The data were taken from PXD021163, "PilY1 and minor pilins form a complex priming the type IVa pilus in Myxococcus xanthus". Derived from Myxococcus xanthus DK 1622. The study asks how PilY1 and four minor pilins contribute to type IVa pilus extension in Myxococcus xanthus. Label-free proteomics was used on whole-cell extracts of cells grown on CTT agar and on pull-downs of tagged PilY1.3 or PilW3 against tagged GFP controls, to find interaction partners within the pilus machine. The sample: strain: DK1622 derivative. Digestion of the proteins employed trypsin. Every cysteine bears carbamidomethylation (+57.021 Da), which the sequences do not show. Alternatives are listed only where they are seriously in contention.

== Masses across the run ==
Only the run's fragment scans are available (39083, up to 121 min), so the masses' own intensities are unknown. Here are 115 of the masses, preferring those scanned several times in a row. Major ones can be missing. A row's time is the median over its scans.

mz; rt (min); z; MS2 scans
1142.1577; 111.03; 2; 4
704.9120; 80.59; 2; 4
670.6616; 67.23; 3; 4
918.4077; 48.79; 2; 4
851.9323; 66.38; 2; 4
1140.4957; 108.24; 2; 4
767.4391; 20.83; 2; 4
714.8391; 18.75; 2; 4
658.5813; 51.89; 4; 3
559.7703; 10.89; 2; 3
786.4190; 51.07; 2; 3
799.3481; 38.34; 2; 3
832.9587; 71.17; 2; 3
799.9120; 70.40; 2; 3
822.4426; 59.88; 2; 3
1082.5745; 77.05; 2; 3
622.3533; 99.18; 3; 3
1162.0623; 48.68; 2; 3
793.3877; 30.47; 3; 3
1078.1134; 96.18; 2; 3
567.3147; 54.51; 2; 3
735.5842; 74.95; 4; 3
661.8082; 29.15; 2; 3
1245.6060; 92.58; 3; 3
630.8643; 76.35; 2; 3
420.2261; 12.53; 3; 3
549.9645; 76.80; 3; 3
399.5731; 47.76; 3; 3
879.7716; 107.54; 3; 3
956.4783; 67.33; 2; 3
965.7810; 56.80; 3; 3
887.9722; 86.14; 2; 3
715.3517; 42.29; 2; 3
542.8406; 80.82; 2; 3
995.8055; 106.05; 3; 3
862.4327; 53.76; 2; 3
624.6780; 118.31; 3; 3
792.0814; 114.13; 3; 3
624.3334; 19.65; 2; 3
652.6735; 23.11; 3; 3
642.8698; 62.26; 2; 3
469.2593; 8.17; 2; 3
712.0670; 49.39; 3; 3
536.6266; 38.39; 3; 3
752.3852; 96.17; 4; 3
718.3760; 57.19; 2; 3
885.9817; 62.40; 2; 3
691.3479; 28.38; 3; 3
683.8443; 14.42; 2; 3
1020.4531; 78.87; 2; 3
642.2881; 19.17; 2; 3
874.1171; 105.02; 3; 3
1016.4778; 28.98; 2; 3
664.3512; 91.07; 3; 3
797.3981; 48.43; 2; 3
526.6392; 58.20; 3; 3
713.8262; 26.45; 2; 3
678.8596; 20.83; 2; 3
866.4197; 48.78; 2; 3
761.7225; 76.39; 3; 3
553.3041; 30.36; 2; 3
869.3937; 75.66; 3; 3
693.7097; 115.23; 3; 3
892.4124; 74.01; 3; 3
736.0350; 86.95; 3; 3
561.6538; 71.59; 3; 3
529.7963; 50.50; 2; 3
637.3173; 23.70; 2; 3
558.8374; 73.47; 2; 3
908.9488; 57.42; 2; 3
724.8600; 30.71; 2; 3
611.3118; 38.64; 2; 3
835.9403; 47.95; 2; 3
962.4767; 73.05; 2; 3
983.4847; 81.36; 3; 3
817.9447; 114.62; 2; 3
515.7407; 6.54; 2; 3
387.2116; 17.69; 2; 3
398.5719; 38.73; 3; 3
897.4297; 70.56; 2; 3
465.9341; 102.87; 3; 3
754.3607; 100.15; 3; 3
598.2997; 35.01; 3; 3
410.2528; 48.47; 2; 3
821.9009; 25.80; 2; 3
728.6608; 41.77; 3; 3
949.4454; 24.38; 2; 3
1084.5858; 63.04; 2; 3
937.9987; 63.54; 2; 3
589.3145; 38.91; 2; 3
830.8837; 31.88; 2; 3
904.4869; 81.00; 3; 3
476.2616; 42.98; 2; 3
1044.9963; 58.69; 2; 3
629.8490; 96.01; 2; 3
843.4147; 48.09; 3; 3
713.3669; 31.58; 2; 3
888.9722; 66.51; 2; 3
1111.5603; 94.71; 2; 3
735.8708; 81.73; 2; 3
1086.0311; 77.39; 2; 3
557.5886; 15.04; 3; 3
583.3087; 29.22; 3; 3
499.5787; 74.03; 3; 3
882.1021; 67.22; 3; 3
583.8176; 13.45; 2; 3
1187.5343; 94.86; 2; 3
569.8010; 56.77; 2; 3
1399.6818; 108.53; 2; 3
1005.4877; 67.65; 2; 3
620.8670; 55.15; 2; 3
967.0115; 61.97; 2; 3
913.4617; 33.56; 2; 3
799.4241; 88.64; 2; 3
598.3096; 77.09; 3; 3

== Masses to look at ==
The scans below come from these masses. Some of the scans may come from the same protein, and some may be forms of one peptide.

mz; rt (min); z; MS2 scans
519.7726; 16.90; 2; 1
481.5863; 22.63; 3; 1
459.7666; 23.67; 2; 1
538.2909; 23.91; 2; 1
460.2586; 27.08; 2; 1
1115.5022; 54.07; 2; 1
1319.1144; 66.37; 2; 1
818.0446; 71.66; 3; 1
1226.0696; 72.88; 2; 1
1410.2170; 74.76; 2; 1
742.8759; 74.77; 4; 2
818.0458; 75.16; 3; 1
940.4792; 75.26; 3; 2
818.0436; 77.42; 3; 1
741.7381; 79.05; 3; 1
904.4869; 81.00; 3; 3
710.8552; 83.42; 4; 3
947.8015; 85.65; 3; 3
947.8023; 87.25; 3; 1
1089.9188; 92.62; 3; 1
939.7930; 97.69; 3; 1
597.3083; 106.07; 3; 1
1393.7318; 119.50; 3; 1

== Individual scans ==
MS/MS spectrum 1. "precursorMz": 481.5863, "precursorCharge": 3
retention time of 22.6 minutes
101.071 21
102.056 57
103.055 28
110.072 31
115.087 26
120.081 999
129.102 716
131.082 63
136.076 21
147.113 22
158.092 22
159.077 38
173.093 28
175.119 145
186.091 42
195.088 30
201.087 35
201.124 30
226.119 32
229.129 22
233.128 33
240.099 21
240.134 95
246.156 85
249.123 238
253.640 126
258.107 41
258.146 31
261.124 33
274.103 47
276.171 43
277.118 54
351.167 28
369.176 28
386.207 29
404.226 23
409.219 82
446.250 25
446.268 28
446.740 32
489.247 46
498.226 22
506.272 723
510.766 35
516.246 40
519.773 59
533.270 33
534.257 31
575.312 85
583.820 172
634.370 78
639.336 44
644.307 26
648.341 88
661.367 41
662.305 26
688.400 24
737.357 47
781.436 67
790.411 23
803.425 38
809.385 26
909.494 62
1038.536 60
Assignments:
120.08	imm F
506.27	y4
249.12	a2
583.82	y9(2+)
175.12	y1
253.64	y4(2+)
240.13	EK-18 internal
648.34	y10(2+)
246.16	y2
575.31	y9-17(2+)
409.22	y3
634.37	y5
781.44	y6
909.49	y7
1038.54	y8
519.77	y8(2+)
102.06	imm E
277.12	b2
489.25	y4-17
639.34	y10-18(2+)
276.17	FK internal
258.11	EQ internal
516.25	b4-18
510.77	y8-18(2+)
261.12	PY internal
233.13	PY-28 internal
533.27	KEQF internal
446.74	y7-17(2+)
534.26	b4
258.15	EK internal
386.21	KEQ internal
809.39	b6
644.31	b5-18
229.13	y2-17
158.09	y1-17
136.08	imm Y
240.10	EQ-18 internal
101.07	imm Q
Candidate sequences: {"FEKEQFKPYAR": 0.99}
From: TonB-dependent transporter Oar (oar, P38370)

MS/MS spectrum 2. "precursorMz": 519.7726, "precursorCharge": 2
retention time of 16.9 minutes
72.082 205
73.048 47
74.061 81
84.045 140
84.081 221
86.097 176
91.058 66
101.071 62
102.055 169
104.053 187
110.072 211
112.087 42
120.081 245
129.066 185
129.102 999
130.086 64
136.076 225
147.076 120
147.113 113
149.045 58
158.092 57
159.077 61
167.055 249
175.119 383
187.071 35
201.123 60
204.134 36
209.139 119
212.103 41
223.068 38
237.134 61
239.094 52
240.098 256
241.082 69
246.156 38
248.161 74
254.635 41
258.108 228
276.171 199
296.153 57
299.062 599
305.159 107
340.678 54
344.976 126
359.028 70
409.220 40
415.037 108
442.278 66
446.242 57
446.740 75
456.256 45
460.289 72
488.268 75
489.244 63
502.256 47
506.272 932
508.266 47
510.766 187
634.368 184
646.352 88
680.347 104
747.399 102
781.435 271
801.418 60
Against scan 1, the neutral mass is about 404.21 Da lighter. Recurring here: that scan's y1, y2, y3, y4, y5 and y6.
Assignments:
506.27	y4
175.12	y1
781.44	y6
240.10	b2-18
120.08	imm F
258.11	b2
136.08	imm Y
84.08	imm K-17
510.77	p-18(2+)
634.37	y5
102.06	a1
84.05	imm E-18
446.74	y7-17(2+)
241.08	b2-17
489.24	y4-17
101.07	imm Q
158.09	y1-17
112.09	imm R-17
409.22	y3
246.16	y2
Candidate sequences: {"EQFKPYAR": 0.99}
From: TonB-dependent transporter Oar (oar, P38370)
Further peaks fit a co-eluting peptide: VRHDTAMTGEATLR, 3+, precursor 519.93. Ions: y4 460.29, b4 508.27, y6 646.35, b6 680.35, y7 747.40

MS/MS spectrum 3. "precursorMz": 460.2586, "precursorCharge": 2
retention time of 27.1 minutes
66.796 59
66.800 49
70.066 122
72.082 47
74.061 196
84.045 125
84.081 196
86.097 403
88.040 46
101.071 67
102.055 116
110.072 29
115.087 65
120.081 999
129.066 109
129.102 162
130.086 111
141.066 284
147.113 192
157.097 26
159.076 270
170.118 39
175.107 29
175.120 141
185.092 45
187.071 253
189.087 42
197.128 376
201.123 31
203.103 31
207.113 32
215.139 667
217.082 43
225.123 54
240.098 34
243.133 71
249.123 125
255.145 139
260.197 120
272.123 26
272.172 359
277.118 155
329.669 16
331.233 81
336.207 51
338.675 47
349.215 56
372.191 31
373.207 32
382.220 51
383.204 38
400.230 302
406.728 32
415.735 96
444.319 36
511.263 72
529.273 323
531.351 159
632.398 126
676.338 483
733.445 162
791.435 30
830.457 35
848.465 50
Assignments:
86.10	imm L/I
159.08	a2
187.07	b2
74.06	imm T
84.08	imm K-17
147.11	y1
129.10	y1-18
733.45	y7
531.35	y5
632.40	y6
260.20	y2
130.09	y1-17
415.74	y8-18(2+)
331.23	y3
848.47	y8
444.32	y4
830.46	y8-18
373.21	TSLA internal
Candidate sequences: {"AN(deam)TTSLALK": 0.99}
From: TonB-dependent transporter Oar (oar, P38370)

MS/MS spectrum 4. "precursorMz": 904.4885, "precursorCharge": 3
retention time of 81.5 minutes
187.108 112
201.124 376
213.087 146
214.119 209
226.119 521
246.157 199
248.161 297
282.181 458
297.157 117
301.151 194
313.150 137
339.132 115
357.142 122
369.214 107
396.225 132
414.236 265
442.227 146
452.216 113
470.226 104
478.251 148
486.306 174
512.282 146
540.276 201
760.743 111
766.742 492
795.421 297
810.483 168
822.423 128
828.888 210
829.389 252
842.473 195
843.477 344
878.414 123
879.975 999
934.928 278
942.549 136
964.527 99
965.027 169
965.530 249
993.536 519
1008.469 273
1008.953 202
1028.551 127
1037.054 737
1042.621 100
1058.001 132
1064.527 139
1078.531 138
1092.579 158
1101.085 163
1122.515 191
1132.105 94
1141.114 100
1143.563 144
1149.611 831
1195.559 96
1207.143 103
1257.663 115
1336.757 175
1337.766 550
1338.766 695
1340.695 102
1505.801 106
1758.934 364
Assignments:
879.98	y17(2+)
1149.61	y23(2+)
1037.05	y21(2+)
226.12	PQ internal
993.54	y20(2+)
282.18	b3-18
201.12	b2
1758.93	y17
248.16	y2
795.42	y7
414.24	b4
965.53	y19(2+) 13C
214.12	VN internal
540.28	PQSGGL internal
301.15	SVN internal
965.03	y19(2+)
1101.09	y22(2+)
1092.58	y22-17(2+)
478.25	y4
1064.53	y10
313.15	PQS internal
396.23	b4-18
187.11	SV internal
1505.80	y14
Candidate sequences: {"LSVNPQSGGLPGVLATRPGDFGLTETK": 0.90}
From: TonB-dependent transporter Oar (oar, P38370)

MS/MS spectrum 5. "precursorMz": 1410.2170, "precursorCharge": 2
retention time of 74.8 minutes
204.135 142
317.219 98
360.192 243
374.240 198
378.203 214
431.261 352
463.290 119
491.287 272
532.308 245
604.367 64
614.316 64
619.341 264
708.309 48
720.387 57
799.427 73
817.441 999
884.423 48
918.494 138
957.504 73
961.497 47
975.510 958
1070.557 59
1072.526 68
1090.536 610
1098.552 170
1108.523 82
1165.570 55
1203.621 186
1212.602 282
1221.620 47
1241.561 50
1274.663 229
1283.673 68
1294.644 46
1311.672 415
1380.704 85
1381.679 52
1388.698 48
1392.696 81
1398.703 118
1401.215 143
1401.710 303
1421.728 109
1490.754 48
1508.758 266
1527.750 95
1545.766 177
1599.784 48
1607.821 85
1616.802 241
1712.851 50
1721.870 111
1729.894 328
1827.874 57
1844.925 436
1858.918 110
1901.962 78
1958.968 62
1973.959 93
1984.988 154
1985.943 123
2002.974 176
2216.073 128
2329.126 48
Assignments:
817.44	y9
975.51	y11
1090.54	y12
1844.93	b16
1311.67	b11
431.26	y5
1729.89	b15
1401.71	p-17(2+)
1212.60	b10
491.29	b4
1508.76	y16
619.34	y7
532.31	y6
360.19	b3-18
1616.80	b14
1274.66	y14
378.20	b3
374.24	y4
1203.62	y13
1545.77	b13
2002.97	b18
1098.55	b9
1984.99	b18-18
1401.22	p-18(2+)
204.14	y2
918.49	y10
2216.07	y22
1985.94	b18-17
463.29	a4
1398.70	b12
1721.87	y18
1858.92	y19
1421.73	y15
317.22	y3
1527.75	b13-18
1973.96	y20
1607.82	y17
1380.70	b12-18
1108.52	y22(2+)
1901.96	b17
799.43	y9-18
957.50	y11-18
1283.67	a11
1072.53	y12-18
604.37	b5
1070.56	a9
1827.87	b16-17
720.39	y8
1381.68	b12-17
1712.85	b15-17
1599.78	b14-17
1490.75	y16-18
2329.13	y23
961.50	b8
1221.62	y24(2+)
1294.64	b11-17
Candidate sequences: {"LTYLINQDHNVSFALN(deam)GTPTSTGGLGK": 0.99}
From: TonB-dependent transporter Oar (oar, P38370)

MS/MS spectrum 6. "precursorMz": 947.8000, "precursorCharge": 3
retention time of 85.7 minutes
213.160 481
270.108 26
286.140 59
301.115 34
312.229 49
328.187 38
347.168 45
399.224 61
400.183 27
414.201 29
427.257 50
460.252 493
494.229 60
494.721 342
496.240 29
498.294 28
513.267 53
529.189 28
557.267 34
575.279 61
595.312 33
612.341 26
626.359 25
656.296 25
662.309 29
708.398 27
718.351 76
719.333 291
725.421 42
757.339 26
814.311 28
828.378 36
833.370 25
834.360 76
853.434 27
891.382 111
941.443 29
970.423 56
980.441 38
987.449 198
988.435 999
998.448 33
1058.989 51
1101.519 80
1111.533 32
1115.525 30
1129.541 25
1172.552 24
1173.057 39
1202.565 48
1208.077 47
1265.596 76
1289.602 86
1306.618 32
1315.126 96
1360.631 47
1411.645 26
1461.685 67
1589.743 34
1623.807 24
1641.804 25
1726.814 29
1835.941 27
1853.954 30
Assignments:
988.44	y10
460.25	y4
213.16	b2
494.72	y10(2+)
719.33	y7
891.38	y9
1315.13	y25(2+)
1289.60	y13
1101.52	y11
834.36	y8
1265.60	y24(2+)
1461.69	y15
399.22	LVDA internal
575.28	y5
286.14	VDA internal
970.42	y10-18
1058.99	y20(2+)
427.26	b4
312.23	b3
1202.57	y12
1360.63	y14
1208.08	y23(2+)
347.17	y3
725.42	b7
1173.06	y22(2+) 13C
328.19	LVD internal
301.12	DAN internal
557.27	y5-18
1589.74	y16
595.31	b6-17
1306.62	y25-17(2+)
1115.53	y21(2+)
1853.95	b17
662.31	y6
414.20	DANL internal
1726.81	y17
498.29	b5
529.19	PGDGSN(deam) internal
708.40	b7-17
1835.94	b17-18
400.18	VDAN internal
612.34	b6
270.11	PGD internal
1172.55	y22(2+)
Candidate sequences: {"VLVDANLGWFHQTASTLPGDGSN(deam)LGDR": 0.99}
From: TonB-dependent transporter Oar (oar, P38370)

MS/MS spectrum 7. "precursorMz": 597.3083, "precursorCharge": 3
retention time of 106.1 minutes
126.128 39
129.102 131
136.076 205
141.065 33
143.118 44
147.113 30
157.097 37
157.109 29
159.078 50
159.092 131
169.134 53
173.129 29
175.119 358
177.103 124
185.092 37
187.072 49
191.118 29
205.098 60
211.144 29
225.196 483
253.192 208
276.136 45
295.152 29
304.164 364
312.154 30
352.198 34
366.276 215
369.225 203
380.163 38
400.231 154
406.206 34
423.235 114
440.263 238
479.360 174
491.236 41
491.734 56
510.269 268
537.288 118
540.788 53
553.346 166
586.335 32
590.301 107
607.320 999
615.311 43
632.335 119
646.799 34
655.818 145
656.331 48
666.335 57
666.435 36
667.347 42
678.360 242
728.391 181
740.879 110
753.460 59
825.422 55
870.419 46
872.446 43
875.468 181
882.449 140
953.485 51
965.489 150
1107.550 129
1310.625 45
Assignments:
607.32	y5
304.16	y5(2+)
175.12	y1
510.27	y4
678.36	y6
965.49	b8
882.45	y8
159.09	imm W
423.24	y3
825.42	y7
953.49	y9
276.14	FAG internal
615.31	y11-18(2+)
406.21	y3-17
157.11	y1-18
Candidate sequences: {"DKLWFFAGFAPSFTR": 0.98}
From: TonB-dependent transporter Oar (oar, P38370)
Further peaks fit a co-eluting peptide: RTVEELFYSLLAPPR, 3+, precursor 597.67. Ions: y3 369.23, y4 440.26, y5 553.35, y6 666.44, b6 728.39, y7 753.46, b7 875.47

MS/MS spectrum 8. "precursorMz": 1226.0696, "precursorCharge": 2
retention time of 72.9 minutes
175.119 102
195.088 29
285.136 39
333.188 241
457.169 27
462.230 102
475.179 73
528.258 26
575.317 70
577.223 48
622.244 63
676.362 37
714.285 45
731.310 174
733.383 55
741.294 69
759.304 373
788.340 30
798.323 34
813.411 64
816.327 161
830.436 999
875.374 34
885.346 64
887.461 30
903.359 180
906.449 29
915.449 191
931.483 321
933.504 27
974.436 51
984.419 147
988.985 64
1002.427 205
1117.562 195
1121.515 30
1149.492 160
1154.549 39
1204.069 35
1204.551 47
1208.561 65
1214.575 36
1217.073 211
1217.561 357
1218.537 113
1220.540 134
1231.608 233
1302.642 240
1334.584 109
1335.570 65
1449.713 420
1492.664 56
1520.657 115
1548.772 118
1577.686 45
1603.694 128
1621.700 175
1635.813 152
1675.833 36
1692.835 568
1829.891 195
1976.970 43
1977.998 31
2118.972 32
Assignments:
830.44	y8
1692.84	y16
1449.71	y13
759.30	b7
1217.56	p-17(2+)
931.48	y9
333.19	y3
1302.64	y12
1231.61	y11
1217.07	p-18(2+)
1002.43	b10
1829.89	y17
1117.56	y10
915.45	y17(2+)
903.36	b9
1621.70	b15
731.31	a7
816.33	b8
1149.49	b11
1635.81	y15
984.42	b10-18
1220.54	b12
1603.69	b15-18
1548.77	y14
1520.66	b14
1334.58	b13
175.12	y1
462.23	y4
475.18	b5
575.32	y5
741.29	b7-18
988.99	y18(2+)
885.35	b9-18
813.41	y8-17
622.24	b6
1492.66	a14
733.38	y7
974.44	a10
1976.97	y18
285.14	FH internal
676.36	y6
1214.58	y11-17
798.32	b8-18
906.45	y17-18(2+)
195.09	HG internal
457.17	b5-18
Candidate sequences: {"SGSNEFHGSVFANWTPGTLEGTR": 0.99}
From: TonB-dependent transporter Oar (oar, P38370)

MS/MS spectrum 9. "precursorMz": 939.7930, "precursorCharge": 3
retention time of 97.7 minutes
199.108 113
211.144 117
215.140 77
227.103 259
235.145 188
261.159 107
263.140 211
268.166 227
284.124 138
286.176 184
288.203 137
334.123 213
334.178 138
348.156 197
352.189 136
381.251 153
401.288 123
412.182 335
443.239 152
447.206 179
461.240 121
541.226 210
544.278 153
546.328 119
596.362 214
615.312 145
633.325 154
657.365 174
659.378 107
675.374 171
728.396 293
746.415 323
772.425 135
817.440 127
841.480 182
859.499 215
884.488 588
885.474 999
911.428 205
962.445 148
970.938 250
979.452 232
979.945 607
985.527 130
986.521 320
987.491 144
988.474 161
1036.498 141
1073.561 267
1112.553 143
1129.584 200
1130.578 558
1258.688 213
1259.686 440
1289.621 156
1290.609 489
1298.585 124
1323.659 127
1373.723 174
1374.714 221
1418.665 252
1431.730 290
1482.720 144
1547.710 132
Assignments:
885.47	y7
979.95	y18(2+)
1130.58	y10
1290.61	y11
412.18	PEGQ internal
746.42	b7
986.52	y8
728.40	b7-18
1073.56	y9
227.10	PE internal
1418.67	y13
970.94	y18-18(2+)
268.17	b3-18
859.50	b8
541.23	PEGQE internal
348.16	FEA internal
286.18	b3
841.48	b8-18
657.37	b6-18
675.37	b6
381.25	b4-18
443.24	y7(2+)
1112.55	y10-18
1036.50	y19(2+)
284.12	PEG internal
288.20	y2
1547.71	y14
401.29	y3
461.24	LFEA internal
546.33	b5
211.14	LP internal
199.11	TP internal
659.38	y5
261.16	LF internal
215.14	LT internal
Candidate sequences: {"ALTLFEALPEGQEGACGSTPEEQ(deam)LLR": 0.98}
From: a variant or close relative of TonB-dependent transporter Oar (oar, P38370)

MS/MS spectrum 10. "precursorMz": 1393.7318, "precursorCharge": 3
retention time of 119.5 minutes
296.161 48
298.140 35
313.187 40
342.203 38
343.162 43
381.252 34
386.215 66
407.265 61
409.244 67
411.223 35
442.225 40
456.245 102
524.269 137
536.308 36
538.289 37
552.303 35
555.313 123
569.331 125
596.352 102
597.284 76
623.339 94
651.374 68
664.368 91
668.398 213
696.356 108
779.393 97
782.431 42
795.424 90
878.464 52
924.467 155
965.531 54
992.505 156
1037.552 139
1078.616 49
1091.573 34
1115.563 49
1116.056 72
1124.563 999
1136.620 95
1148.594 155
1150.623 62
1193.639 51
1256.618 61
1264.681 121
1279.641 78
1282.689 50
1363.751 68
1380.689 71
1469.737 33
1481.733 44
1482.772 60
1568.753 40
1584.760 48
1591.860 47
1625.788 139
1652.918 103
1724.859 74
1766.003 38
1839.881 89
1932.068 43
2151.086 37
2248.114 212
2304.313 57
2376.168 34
Assignments:
1124.56	y21(2+)
668.40	b6
2248.11	y21
992.51	y8
1148.59	y10
1625.79	y15
524.27	PPTID internal
555.31	b5
1264.68	b12
456.25	NVEL internal
779.39	y6
623.34	PPTIDV internal
664.37	y5
1839.88	y17
1279.64	y11
1724.86	y16
1116.06	y21-17(2+)
1380.69	y12
651.37	b6-17
1363.75	b13
409.24	PPTI internal
407.27	y3
965.53	b9
878.46	y7
1078.62	b10
1115.56	y21-18(2+)
296.16	b3-17
1591.86	b15
1481.73	y13
1932.07	b19
343.16	NVE internal
1568.75	y14
442.23	b4
313.19	b3
342.20	VEL internal
538.29	b5-17
536.31	y4
298.14	PEA internal
411.22	LPEA internal
2376.17	y23
1091.57	y9
Candidate sequences: {"VNVELLPEALGEVVEIVGAPPTIDVGSTTMGVNVDQEFIK": 0.99}
From: TonB-dependent transporter Oar (oar, P38370)

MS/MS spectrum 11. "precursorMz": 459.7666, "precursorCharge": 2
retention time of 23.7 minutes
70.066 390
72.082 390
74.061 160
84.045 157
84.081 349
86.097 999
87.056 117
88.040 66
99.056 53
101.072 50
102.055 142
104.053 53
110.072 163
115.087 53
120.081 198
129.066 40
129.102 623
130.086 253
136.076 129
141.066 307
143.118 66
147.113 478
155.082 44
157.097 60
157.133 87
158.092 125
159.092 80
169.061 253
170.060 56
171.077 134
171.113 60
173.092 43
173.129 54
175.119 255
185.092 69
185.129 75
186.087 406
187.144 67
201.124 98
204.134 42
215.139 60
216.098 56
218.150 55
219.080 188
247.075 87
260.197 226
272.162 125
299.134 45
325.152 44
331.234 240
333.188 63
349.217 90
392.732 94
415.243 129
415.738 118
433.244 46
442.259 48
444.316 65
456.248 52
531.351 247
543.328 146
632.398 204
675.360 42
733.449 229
Relative to scan 3, this peptide measures about 0.98 Da lighter. Shared peaks include scan 3's y1, y2, y3, y4, y5, y6 and y7. Shifted by that mass: that scan's b2 to 186.09.
Assignments:
86.10	imm L/I
129.10	y1-18
147.11	y1
186.09	b2
84.08	imm K-17
130.09	y1-17
169.06	b2-17
531.35	y5
331.23	y3
733.45	y7
260.20	y2
632.40	y6
74.06	imm T
415.24	y8-18(2+)
272.16	SLA internal
158.09	a2
415.74	y8-17(2+)
87.06	imm N
444.32	y4
Candidate sequences: {"ANTTSLALK": 0.99}
From: TonB-dependent transporter Oar (oar, P38370)

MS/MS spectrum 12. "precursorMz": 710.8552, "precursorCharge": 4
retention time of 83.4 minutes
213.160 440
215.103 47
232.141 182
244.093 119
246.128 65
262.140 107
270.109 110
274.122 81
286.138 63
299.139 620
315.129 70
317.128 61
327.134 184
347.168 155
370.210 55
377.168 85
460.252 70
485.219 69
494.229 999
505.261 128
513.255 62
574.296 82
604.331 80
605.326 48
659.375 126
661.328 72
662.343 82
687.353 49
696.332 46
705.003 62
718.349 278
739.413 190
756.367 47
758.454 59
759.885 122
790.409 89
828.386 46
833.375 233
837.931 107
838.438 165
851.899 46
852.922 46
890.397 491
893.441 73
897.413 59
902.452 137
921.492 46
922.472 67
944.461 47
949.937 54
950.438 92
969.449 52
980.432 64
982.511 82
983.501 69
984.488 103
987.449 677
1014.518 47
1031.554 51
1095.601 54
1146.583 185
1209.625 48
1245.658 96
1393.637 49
Compared with scan 6, this peptide measures about 0.99 Da lighter. Shared peaks include scan 6's b2, y3 and y4. Shifted by that mass: that scan's y5 to 574.30, y6 to 661.33, y7 to 718.35, y8 to 833.38, y9 to 890.40.
Assignments:
494.23	y10(2+)
987.45	y10
890.40	y9
213.16	b2
718.35	y7
833.38	y8
347.17	y3
270.11	PGD internal
574.30	y5
661.33	y6
460.25	y4
485.22	y10-18(2+)
286.14	VDA internal
969.45	y10-18
215.10	VD internal
Candidate sequences: {"VLVDANLGWFHQTASTLPGDGSNLGDR": 0.90}
From: TonB-dependent transporter Oar (oar, P38370)

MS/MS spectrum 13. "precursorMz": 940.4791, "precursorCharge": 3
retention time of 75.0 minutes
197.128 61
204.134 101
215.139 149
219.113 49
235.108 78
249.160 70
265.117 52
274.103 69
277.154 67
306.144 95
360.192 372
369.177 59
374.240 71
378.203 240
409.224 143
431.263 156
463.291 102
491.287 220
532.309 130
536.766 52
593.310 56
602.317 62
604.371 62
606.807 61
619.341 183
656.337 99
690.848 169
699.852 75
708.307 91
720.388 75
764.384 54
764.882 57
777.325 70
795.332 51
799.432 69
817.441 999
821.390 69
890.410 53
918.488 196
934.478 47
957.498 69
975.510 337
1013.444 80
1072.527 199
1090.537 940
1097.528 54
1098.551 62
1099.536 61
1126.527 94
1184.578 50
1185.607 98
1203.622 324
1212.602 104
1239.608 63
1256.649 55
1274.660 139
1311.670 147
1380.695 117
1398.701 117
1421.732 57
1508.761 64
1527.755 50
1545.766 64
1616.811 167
Same neutral mass as scan 5, in a different charge state and at about the same time. The peaks in common include scan 5's y9, y10, y11, y12, y13, y14, y15 and y16.
Assignments:
817.44	y9
1090.54	y12
360.19	b3-18
975.51	y11
1203.62	y13
378.20	b3
491.29	b4
1072.53	y12-18
918.49	y10
619.34	y7
690.85	b12-18(2+)
1616.81	b14
431.26	y5
215.14	b2
1311.67	b11
409.22	y9(2+)
1274.66	y14
532.31	y6
1380.70	b12-18
1398.70	b12
1212.60	b10
463.29	a4
204.13	y2
656.34	b11(2+)
1185.61	y13-18
306.14	SFA internal
235.11	SF internal
699.85	b12(2+)
720.39	y8
374.24	y4
249.16	YL-28 internal
799.43	y9-18
957.50	y11-18
274.10	N(deam)GT internal
277.15	YL internal
1545.77	b13
1508.76	y16
1098.55	b9
602.32	y13(2+)
604.37	b5
1099.54	y22-18(2+)
606.81	b10(2+)
197.13	b2-18
1421.73	y15
764.88	b13-17(2+)
593.31	y13-18(2+)
1256.65	y14-18
764.38	b13-18(2+)
265.12	TY internal
536.77	y12-18(2+)
1527.76	b13-18
219.11	FA internal
934.48	p-18(3+)
Candidate sequences: {"LTYLINQDHNVSFALN(deam)GTPTSTGGLGK": 0.99}
From: TonB-dependent transporter Oar (oar, P38370)

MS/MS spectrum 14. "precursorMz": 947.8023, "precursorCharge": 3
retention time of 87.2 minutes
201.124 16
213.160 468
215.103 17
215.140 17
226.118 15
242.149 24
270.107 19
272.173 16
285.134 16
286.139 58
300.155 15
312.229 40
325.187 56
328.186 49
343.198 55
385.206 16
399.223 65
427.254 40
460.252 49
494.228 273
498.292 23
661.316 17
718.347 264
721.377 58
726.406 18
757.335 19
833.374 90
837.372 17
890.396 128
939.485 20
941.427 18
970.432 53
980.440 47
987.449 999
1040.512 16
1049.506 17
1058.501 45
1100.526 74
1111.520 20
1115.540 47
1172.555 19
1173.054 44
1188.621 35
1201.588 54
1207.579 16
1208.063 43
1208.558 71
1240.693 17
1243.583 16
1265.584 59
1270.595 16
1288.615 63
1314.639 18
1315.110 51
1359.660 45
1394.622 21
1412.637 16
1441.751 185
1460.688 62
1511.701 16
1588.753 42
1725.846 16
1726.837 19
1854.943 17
The same precursor as scan 6, but 2 min later. A modification may sit on another residue here, which would move the fragments between the two sites. Recurring here: scan 6's b3, b4, b5, y4, y22(2+), y23(2+), y24(2+) and y25(2+).
Assignments:
987.45	y10
213.16	b2
494.23	y10(2+)
718.35	y7
890.40	y9
833.37	y8
1100.53	y11
1208.56	y23(2+) 13C
399.22	LVDA internal
1288.62	y13
1460.69	y15
1265.58	y24(2+)
286.14	VDA internal
1201.59	y12
970.43	y10-17
1315.11	y25(2+)
328.19	LVD internal
460.25	y4
1058.50	y20(2+)
1359.66	y14
1173.05	y22(2+) 13C
1208.06	y23(2+)
1588.75	y16
312.23	b3
427.25	b4
498.29	b5
270.11	PGD internal
1172.56	y22(2+)
726.41	b7
215.14	TL internal
215.10	VD internal
1854.94	b17
1270.60	y13-18
285.13	FH internal
300.16	AN(deam)L internal
Candidate sequences: {"VLVDAN(deam)LGWFHQTASTLPGDGSNLGDR": 0.85, "none of these": 0.15}
From: TonB-dependent transporter Oar (oar, P38370)

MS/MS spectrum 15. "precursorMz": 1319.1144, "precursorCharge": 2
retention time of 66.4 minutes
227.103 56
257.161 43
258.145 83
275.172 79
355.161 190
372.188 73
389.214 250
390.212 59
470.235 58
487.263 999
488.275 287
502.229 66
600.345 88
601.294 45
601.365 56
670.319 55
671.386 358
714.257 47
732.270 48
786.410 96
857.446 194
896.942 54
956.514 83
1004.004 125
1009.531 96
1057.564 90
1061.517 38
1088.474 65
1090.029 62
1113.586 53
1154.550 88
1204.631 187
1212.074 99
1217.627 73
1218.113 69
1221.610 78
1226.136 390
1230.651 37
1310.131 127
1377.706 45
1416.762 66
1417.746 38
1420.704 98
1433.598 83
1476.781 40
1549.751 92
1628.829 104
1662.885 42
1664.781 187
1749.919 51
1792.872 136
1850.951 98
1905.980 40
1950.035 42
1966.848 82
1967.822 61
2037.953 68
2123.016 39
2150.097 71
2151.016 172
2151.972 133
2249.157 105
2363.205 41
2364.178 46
Assignments:
487.26	y5
671.39	y7
857.45	y9
1204.63	y12
1664.78	y16
1792.87	y17
1004.00	y19(2+)
1212.07	y23(2+)
1420.70	y14
786.41	y8
1549.75	y15
1057.56	y11
600.35	y6
1154.55	y22(2+)
1433.60	b13
956.51	y10
1966.85	b18
1088.47	b10
1090.03	y21(2+)
390.21	y4
470.24	y5-17
896.94	y17(2+)
732.27	b7
714.26	b7-18
1061.52	y20(2+)
Candidate sequences: {"VDDEGN(deam)TIKDETDFTVADAIPGSAR": 0.98}
From: TonB-dependent transporter Oar (oar, P38370)

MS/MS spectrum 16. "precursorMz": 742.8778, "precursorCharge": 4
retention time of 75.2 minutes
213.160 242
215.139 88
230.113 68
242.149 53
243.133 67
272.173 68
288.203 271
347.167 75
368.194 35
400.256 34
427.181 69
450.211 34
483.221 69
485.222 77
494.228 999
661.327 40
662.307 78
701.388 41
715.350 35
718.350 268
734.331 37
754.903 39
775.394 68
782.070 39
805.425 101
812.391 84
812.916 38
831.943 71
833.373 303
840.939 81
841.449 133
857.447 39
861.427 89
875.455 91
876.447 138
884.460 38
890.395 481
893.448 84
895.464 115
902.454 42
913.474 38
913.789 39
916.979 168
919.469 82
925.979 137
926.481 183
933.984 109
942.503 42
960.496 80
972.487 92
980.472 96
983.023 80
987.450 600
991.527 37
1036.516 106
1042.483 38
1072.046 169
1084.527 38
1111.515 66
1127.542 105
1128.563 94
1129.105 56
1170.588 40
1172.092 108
Relative to scan 12, this peptide measures about 128.09 Da heavier. The peaks in common include scan 12's y3, y6, y7, y8, y9, y10 and y10(2+).
Assignments:
494.23	y10(2+)
987.45	y10
890.40	y9
833.37	y8
718.35	y7
213.16	VL internal
926.48	b17-17(2+)
925.98	b17-18(2+)
805.43	b14(2+)
875.46	b16-18(2+)
215.14	TL internal
840.94	b15(2+)
983.02	b18-17(2+)
485.22	y10-18(2+)
347.17	y3
831.94	b15-18(2+)
230.11	QT internal
661.33	y6
754.90	b13(2+)
884.46	b16(2+)
991.53	b18(2+)
Candidate sequences: {"KVLVDANLGWFHQTASTLPGDGSNLGDR": 0.90}
From: TonB-dependent transporter Oar (oar, P38370)

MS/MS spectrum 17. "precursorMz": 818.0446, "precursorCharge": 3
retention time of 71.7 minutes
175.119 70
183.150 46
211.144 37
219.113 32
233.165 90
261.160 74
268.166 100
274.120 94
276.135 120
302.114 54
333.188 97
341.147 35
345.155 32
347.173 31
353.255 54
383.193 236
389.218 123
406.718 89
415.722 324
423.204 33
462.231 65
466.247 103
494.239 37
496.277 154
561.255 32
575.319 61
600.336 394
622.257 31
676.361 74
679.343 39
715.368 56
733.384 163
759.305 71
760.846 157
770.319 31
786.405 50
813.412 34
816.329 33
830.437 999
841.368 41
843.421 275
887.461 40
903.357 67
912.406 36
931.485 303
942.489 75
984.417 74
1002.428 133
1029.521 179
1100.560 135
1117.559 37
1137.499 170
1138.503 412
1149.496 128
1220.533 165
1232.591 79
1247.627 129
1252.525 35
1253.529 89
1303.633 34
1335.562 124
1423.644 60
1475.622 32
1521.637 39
Relative to scan 8, this peptide measures about 0.99 Da heavier. The peaks in common include that scan's y3, y4, y5, y6, y7, y8, y9 and y10. Shifted by that mass: that scan's b13 to 1335.56, b14 to 1521.64, y11 to 1232.59, y12 to 1303.63.
Assignments:
830.44	y8
415.72	y8(2+)
931.49	y9
1220.53	b12
733.38	y7
1002.43	b10
1149.50	b11
1335.56	b13
466.25	y9(2+)
333.19	y3
274.12	N(deam)W-28 internal
406.72	y8-18(2+)
1232.59	y11
984.42	b10-18
676.36	y6
759.31	b7
175.12	y1
903.36	b9
462.23	y4
575.32	y5
715.37	y7-18
302.11	N(deam)W internal
1521.64	b14
1117.56	y10
813.41	y8-17
1303.63	y12
816.33	b8
219.11	FA internal
Candidate sequences: {"SGSNEFHGSVFAN(deam)WTPGTLEGTR": 0.99}
From: TonB-dependent transporter Oar (oar, P38370)

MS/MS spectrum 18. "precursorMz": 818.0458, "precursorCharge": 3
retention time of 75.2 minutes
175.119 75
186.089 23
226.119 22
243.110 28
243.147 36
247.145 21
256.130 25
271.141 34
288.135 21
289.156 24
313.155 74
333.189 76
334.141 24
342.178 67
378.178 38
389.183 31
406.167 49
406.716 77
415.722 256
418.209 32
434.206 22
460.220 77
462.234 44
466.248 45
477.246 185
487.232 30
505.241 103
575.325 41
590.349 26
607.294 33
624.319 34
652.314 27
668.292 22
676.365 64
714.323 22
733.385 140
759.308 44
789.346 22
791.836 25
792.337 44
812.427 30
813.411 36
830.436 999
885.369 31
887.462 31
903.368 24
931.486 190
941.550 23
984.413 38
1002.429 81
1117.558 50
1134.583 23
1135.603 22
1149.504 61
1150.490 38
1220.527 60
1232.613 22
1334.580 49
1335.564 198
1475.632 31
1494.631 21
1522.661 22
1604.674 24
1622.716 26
Same precursor as scan 17, but 3 min later. Shared peaks include scan 17's y6, y7, y8, y8(2+), y9, y9(2+), y10 and y11.
Assignments:
830.44	y8
415.72	y8(2+)
1335.56	b13
931.49	y9
733.39	y7
1002.43	b10
406.72	y8-18(2+)
333.19	y3
175.12	y1
676.37	y6
1149.50	b11
1220.53	b12
1117.56	y10
466.25	y9(2+)
759.31	b7
462.23	y4
575.33	y5
984.41	b10-18
813.41	y8-17
812.43	y8-18
652.31	y12(2+)
1622.72	b15
256.13	TPG internal
1604.67	b15-18
903.37	b9
334.14	FAN(deam) internal
668.29	b13(2+)
1232.61	y11
288.14	WT internal
247.15	VF internal
Candidate sequences: {"SGSNEFHGSVFAN(deam)WTPGTLEGTR": 0.98}
From: TonB-dependent transporter Oar (oar, P38370)

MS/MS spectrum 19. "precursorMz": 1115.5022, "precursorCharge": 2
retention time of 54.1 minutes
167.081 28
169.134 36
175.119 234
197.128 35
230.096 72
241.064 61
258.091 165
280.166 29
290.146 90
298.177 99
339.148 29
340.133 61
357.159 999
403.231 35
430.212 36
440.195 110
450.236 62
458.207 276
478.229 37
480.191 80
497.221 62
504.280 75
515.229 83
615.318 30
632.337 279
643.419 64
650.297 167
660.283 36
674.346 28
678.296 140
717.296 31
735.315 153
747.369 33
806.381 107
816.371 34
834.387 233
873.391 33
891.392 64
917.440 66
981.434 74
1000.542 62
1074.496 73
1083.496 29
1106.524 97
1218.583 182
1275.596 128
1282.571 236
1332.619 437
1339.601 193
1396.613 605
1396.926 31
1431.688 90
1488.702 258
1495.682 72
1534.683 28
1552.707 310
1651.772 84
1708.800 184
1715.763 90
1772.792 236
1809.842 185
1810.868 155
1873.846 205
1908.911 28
Assignments:
357.16	b3
1396.61	b14
1332.62	y13-64
1552.71	y15
632.34	y5
458.21	b4
1488.70	y15-64
1772.79	y17
1282.57	y11
175.12	y1
834.39	b8
1873.85	y18
1339.60	y12
1809.84	y18-64
1708.80	y17-64
1218.58	y11-64
650.30	a6
258.09	b2
735.32	b7
678.30	b6
1275.60	y12-64
440.20	b4-18
298.18	PVT internal
1715.76	y16
290.15	y2
1431.69	y14-64
1651.77	y16-64
515.23	b5
504.28	y4
981.43	y8
1495.68	y14
230.10	a2
917.44	y8-64
891.39	b9
497.22	b5-18
430.21	a4
660.28	b6-18
169.13	PV-28 internal
403.23	y3
197.13	PV internal
816.37	b8-18
873.39	b9-18
747.37	y6
717.30	b7-18
615.32	y5-17
339.15	b3-18
280.17	PVT-18 internal
1083.50	p-64(2+)
1908.91	y19-64
1534.68	y15-18
Candidate sequences: {"CPVTGYGVGGPGFM(ox)SDQTLDR": 0.99}
From: a variant or close relative of TonB-dependent transporter Oar (oar, P38370)

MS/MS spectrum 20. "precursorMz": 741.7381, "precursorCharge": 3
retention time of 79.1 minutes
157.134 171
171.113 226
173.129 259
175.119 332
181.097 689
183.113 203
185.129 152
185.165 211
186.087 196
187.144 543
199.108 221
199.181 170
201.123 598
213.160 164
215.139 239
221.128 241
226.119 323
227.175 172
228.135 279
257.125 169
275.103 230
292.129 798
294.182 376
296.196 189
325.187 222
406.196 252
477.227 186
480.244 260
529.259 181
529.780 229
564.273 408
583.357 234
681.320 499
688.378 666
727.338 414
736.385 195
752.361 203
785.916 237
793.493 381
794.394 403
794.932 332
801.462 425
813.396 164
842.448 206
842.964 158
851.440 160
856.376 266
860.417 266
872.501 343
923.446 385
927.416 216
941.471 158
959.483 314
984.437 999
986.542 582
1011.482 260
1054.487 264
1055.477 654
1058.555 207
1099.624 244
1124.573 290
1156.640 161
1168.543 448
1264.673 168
Assignments:
292.13	b2
688.38	y6
986.54	y9
801.46	y7
294.18	y2
872.50	y8
1124.57	b10
1011.48	b9
1099.62	y10
275.10	b2-17
257.13	ANA internal
Candidate sequences: {"YQANAKATYLLNALGTHVFK": 0.90}
From: TonB-dependent transporter Oar (oar, P38370)
Further peaks fit a co-eluting peptide: YQAEGTPLVVLAGAEYGTGSSR, 3+, precursor 742.71. Ions: y1 175.12, y6 564.27, y7 727.34, y8 856.38, b8 860.42, y9 927.42, b9 959.48, y10 984.44, y11 1055.48, b10 1058.56

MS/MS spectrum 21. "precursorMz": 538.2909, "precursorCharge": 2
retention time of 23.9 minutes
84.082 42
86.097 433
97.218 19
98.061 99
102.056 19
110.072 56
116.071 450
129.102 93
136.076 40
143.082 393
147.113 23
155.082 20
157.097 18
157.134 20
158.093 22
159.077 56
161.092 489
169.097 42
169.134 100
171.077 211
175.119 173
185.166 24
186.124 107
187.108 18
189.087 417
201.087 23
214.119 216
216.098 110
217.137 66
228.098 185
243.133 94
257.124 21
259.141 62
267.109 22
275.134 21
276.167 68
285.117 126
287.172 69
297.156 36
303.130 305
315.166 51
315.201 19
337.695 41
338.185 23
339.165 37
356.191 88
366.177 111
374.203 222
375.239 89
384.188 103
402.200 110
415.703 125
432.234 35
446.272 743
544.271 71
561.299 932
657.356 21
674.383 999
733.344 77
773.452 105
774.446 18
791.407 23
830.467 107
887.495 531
Assignments:
674.38	y6
561.30	y5
446.27	y4
887.50	y9
161.09	a2
86.10	imm L/I
189.09	b2
303.13	b4
374.20	a5
214.12	GGV internal
171.08	b2-18
228.10	b3-18
175.12	y1
285.12	b4-18
402.20	b5
216.10	TGG internal
830.47	y8
773.45	y7
384.19	b5-18
129.10	GV-28 internal
375.24	y3
544.27	y5-17
276.17	y2
259.14	y2-17
159.08	TG internal
315.17	TGGV internal
337.70	y6(2+)
158.09	y1-17
275.13	a4
657.36	y6-17
157.10	GV internal
Candidate sequences: {"STGGVIN(deam)AVTR": 0.99}
From: TonB-dependent transporter Oar (oar, P38370)

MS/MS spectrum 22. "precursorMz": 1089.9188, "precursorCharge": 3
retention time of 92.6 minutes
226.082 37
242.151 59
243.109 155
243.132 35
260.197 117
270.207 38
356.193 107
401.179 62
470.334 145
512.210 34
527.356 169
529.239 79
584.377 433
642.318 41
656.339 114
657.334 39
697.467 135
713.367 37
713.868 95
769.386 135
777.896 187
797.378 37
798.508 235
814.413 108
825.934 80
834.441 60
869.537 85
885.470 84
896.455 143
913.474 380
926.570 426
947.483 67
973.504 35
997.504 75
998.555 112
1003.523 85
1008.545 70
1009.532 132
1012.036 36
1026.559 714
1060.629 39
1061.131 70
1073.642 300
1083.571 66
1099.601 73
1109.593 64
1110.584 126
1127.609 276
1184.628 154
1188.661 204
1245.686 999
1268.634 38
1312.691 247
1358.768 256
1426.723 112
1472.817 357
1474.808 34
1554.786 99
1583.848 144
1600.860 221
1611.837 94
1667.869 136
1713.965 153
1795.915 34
Assignments:
1245.69	y13
1026.56	b9
584.38	y6
926.57	y10
913.47	b8
1472.82	y15
1073.64	y11
1127.61	b10
1358.77	y14
1312.69	b12
798.51	y8
1600.86	y16
1188.66	y12
777.90	b14(2+)
527.36	y5
243.11	QN internal
1184.63	b11
1713.97	y17
470.33	y4
1583.85	y16-17
896.46	b8-17
1667.87	b15
697.47	y7
769.39	b14-17(2+)
1009.53	b9-17
1110.58	b10-17
260.20	y2
656.34	b5
1426.72	b13
814.41	b7
356.19	NQL internal
1554.79	b14
713.87	b13(2+)
869.54	y9
1003.52	b18-17(2+)
825.93	b15-17(2+)
1008.55	b9-18
1109.59	b10-18
401.18	TGQN internal
834.44	b15(2+)
242.15	b2
713.37	b6
797.38	b7-17
1012.04	b18(2+)
1795.92	b16
Candidate sequences: {"QIREEGTVITGQNQLQNLGDFGATLGGPILK": 0.99}
From: TonB-dependent transporter Oar (oar, P38370)

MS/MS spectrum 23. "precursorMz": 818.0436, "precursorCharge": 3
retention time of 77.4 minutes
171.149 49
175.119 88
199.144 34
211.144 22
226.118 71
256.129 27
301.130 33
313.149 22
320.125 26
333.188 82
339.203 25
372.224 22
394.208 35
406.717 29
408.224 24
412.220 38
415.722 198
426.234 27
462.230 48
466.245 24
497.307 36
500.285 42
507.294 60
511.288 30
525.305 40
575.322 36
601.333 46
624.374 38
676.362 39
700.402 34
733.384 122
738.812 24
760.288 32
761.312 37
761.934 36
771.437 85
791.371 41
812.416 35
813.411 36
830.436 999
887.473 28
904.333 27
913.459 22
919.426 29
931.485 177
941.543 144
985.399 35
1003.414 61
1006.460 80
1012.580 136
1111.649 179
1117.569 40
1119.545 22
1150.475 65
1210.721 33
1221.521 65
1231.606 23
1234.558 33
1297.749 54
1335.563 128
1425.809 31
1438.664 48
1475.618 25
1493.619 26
The same precursor as scan 17, but 6 min later. A modification may sit on another residue here, which would move the fragments between the two sites. The peaks in common include scan 17's y4, y6, y7, y8, y8(2+), y9, y9(2+) and y10.
Assignments:
830.44	y8
415.72	y8(2+)
931.49	y9
1335.56	b13
733.38	y7
175.12	y1
333.19	y3
1221.52	b12
1150.48	b11
1003.41	b10
462.23	y4
1117.57	y10
676.36	y6
813.41	y8-17
985.40	b10-18
301.13	NW internal
760.29	b7
406.72	y8-18(2+)
256.13	TPG internal
466.25	y9(2+)
1231.61	y11
Candidate sequences: {"SGSN(deam)EFHGSVFANWTPGTLEGTR": 0.85, "none of these": 0.15}
From: TonB-dependent transporter Oar (oar, P38370)

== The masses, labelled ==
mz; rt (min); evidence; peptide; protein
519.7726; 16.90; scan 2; EQFKPYAR; oar
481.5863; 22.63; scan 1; FEKEQFKPYAR; oar
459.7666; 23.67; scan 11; ANTTSLALK; oar
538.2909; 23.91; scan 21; STGGVIN(deam)AVTR; oar
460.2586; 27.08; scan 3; AN(deam)TTSLALK; oar
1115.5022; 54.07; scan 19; CPVTGYGVGGPGFM(ox)SDQTLDR; a variant or close relative of oar
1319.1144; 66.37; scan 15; VDDEGN(deam)TIKDETDFTVADAIPGSAR; oar
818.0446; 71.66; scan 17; SGSNEFHGSVFAN(deam)WTPGTLEGTR; oar
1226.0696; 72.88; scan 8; SGSNEFHGSVFANWTPGTLEGTR; oar
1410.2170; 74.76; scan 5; LTYLINQDHNVSFALN(deam)GTPTSTGGLGK; oar
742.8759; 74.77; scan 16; KVLVDANLGWFHQTASTLPGDGSNLGDR; oar
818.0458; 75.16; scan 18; SGSNEFHGSVFAN(deam)WTPGTLEGTR; oar
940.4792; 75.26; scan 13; LTYLINQDHNVSFALN(deam)GTPTSTGGLGK; oar
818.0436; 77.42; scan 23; SGSN(deam)EFHGSVFANWTPGTLEGTR; oar
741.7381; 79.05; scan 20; YQANAKATYLLNALGTHVFK; oar
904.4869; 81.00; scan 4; LSVNPQSGGLPGVLATRPGDFGLTETK; oar
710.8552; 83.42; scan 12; VLVDANLGWFHQTASTLPGDGSNLGDR; oar
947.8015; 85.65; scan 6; VLVDANLGWFHQTASTLPGDGSN(deam)LGDR; oar
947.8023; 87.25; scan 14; VLVDAN(deam)LGWFHQTASTLPGDGSNLGDR; oar
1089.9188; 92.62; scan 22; QIREEGTVITGQNQLQNLGDFGATLGGPILK; oar
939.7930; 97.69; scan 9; ALTLFEALPEGQEGACGSTPEEQ(deam)LLR; a variant or close relative of oar
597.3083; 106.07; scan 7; DKLWFFAGFAPSFTR; oar
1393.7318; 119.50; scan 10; VNVELLPEALGEVVEIVGAPPTIDVGSTTMGVNVDQEFIK; oar

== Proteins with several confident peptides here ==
- Scans 1, 2, 3, 4, 5, 6, 7, 8, 9, 10, 11, 12, 13, 14, 15, 16, 17, 18, 19, 20, 21, 22 and 23: 16 peptides of TonB-dependent transporter Oar (oar, P38370) or of its close relatives.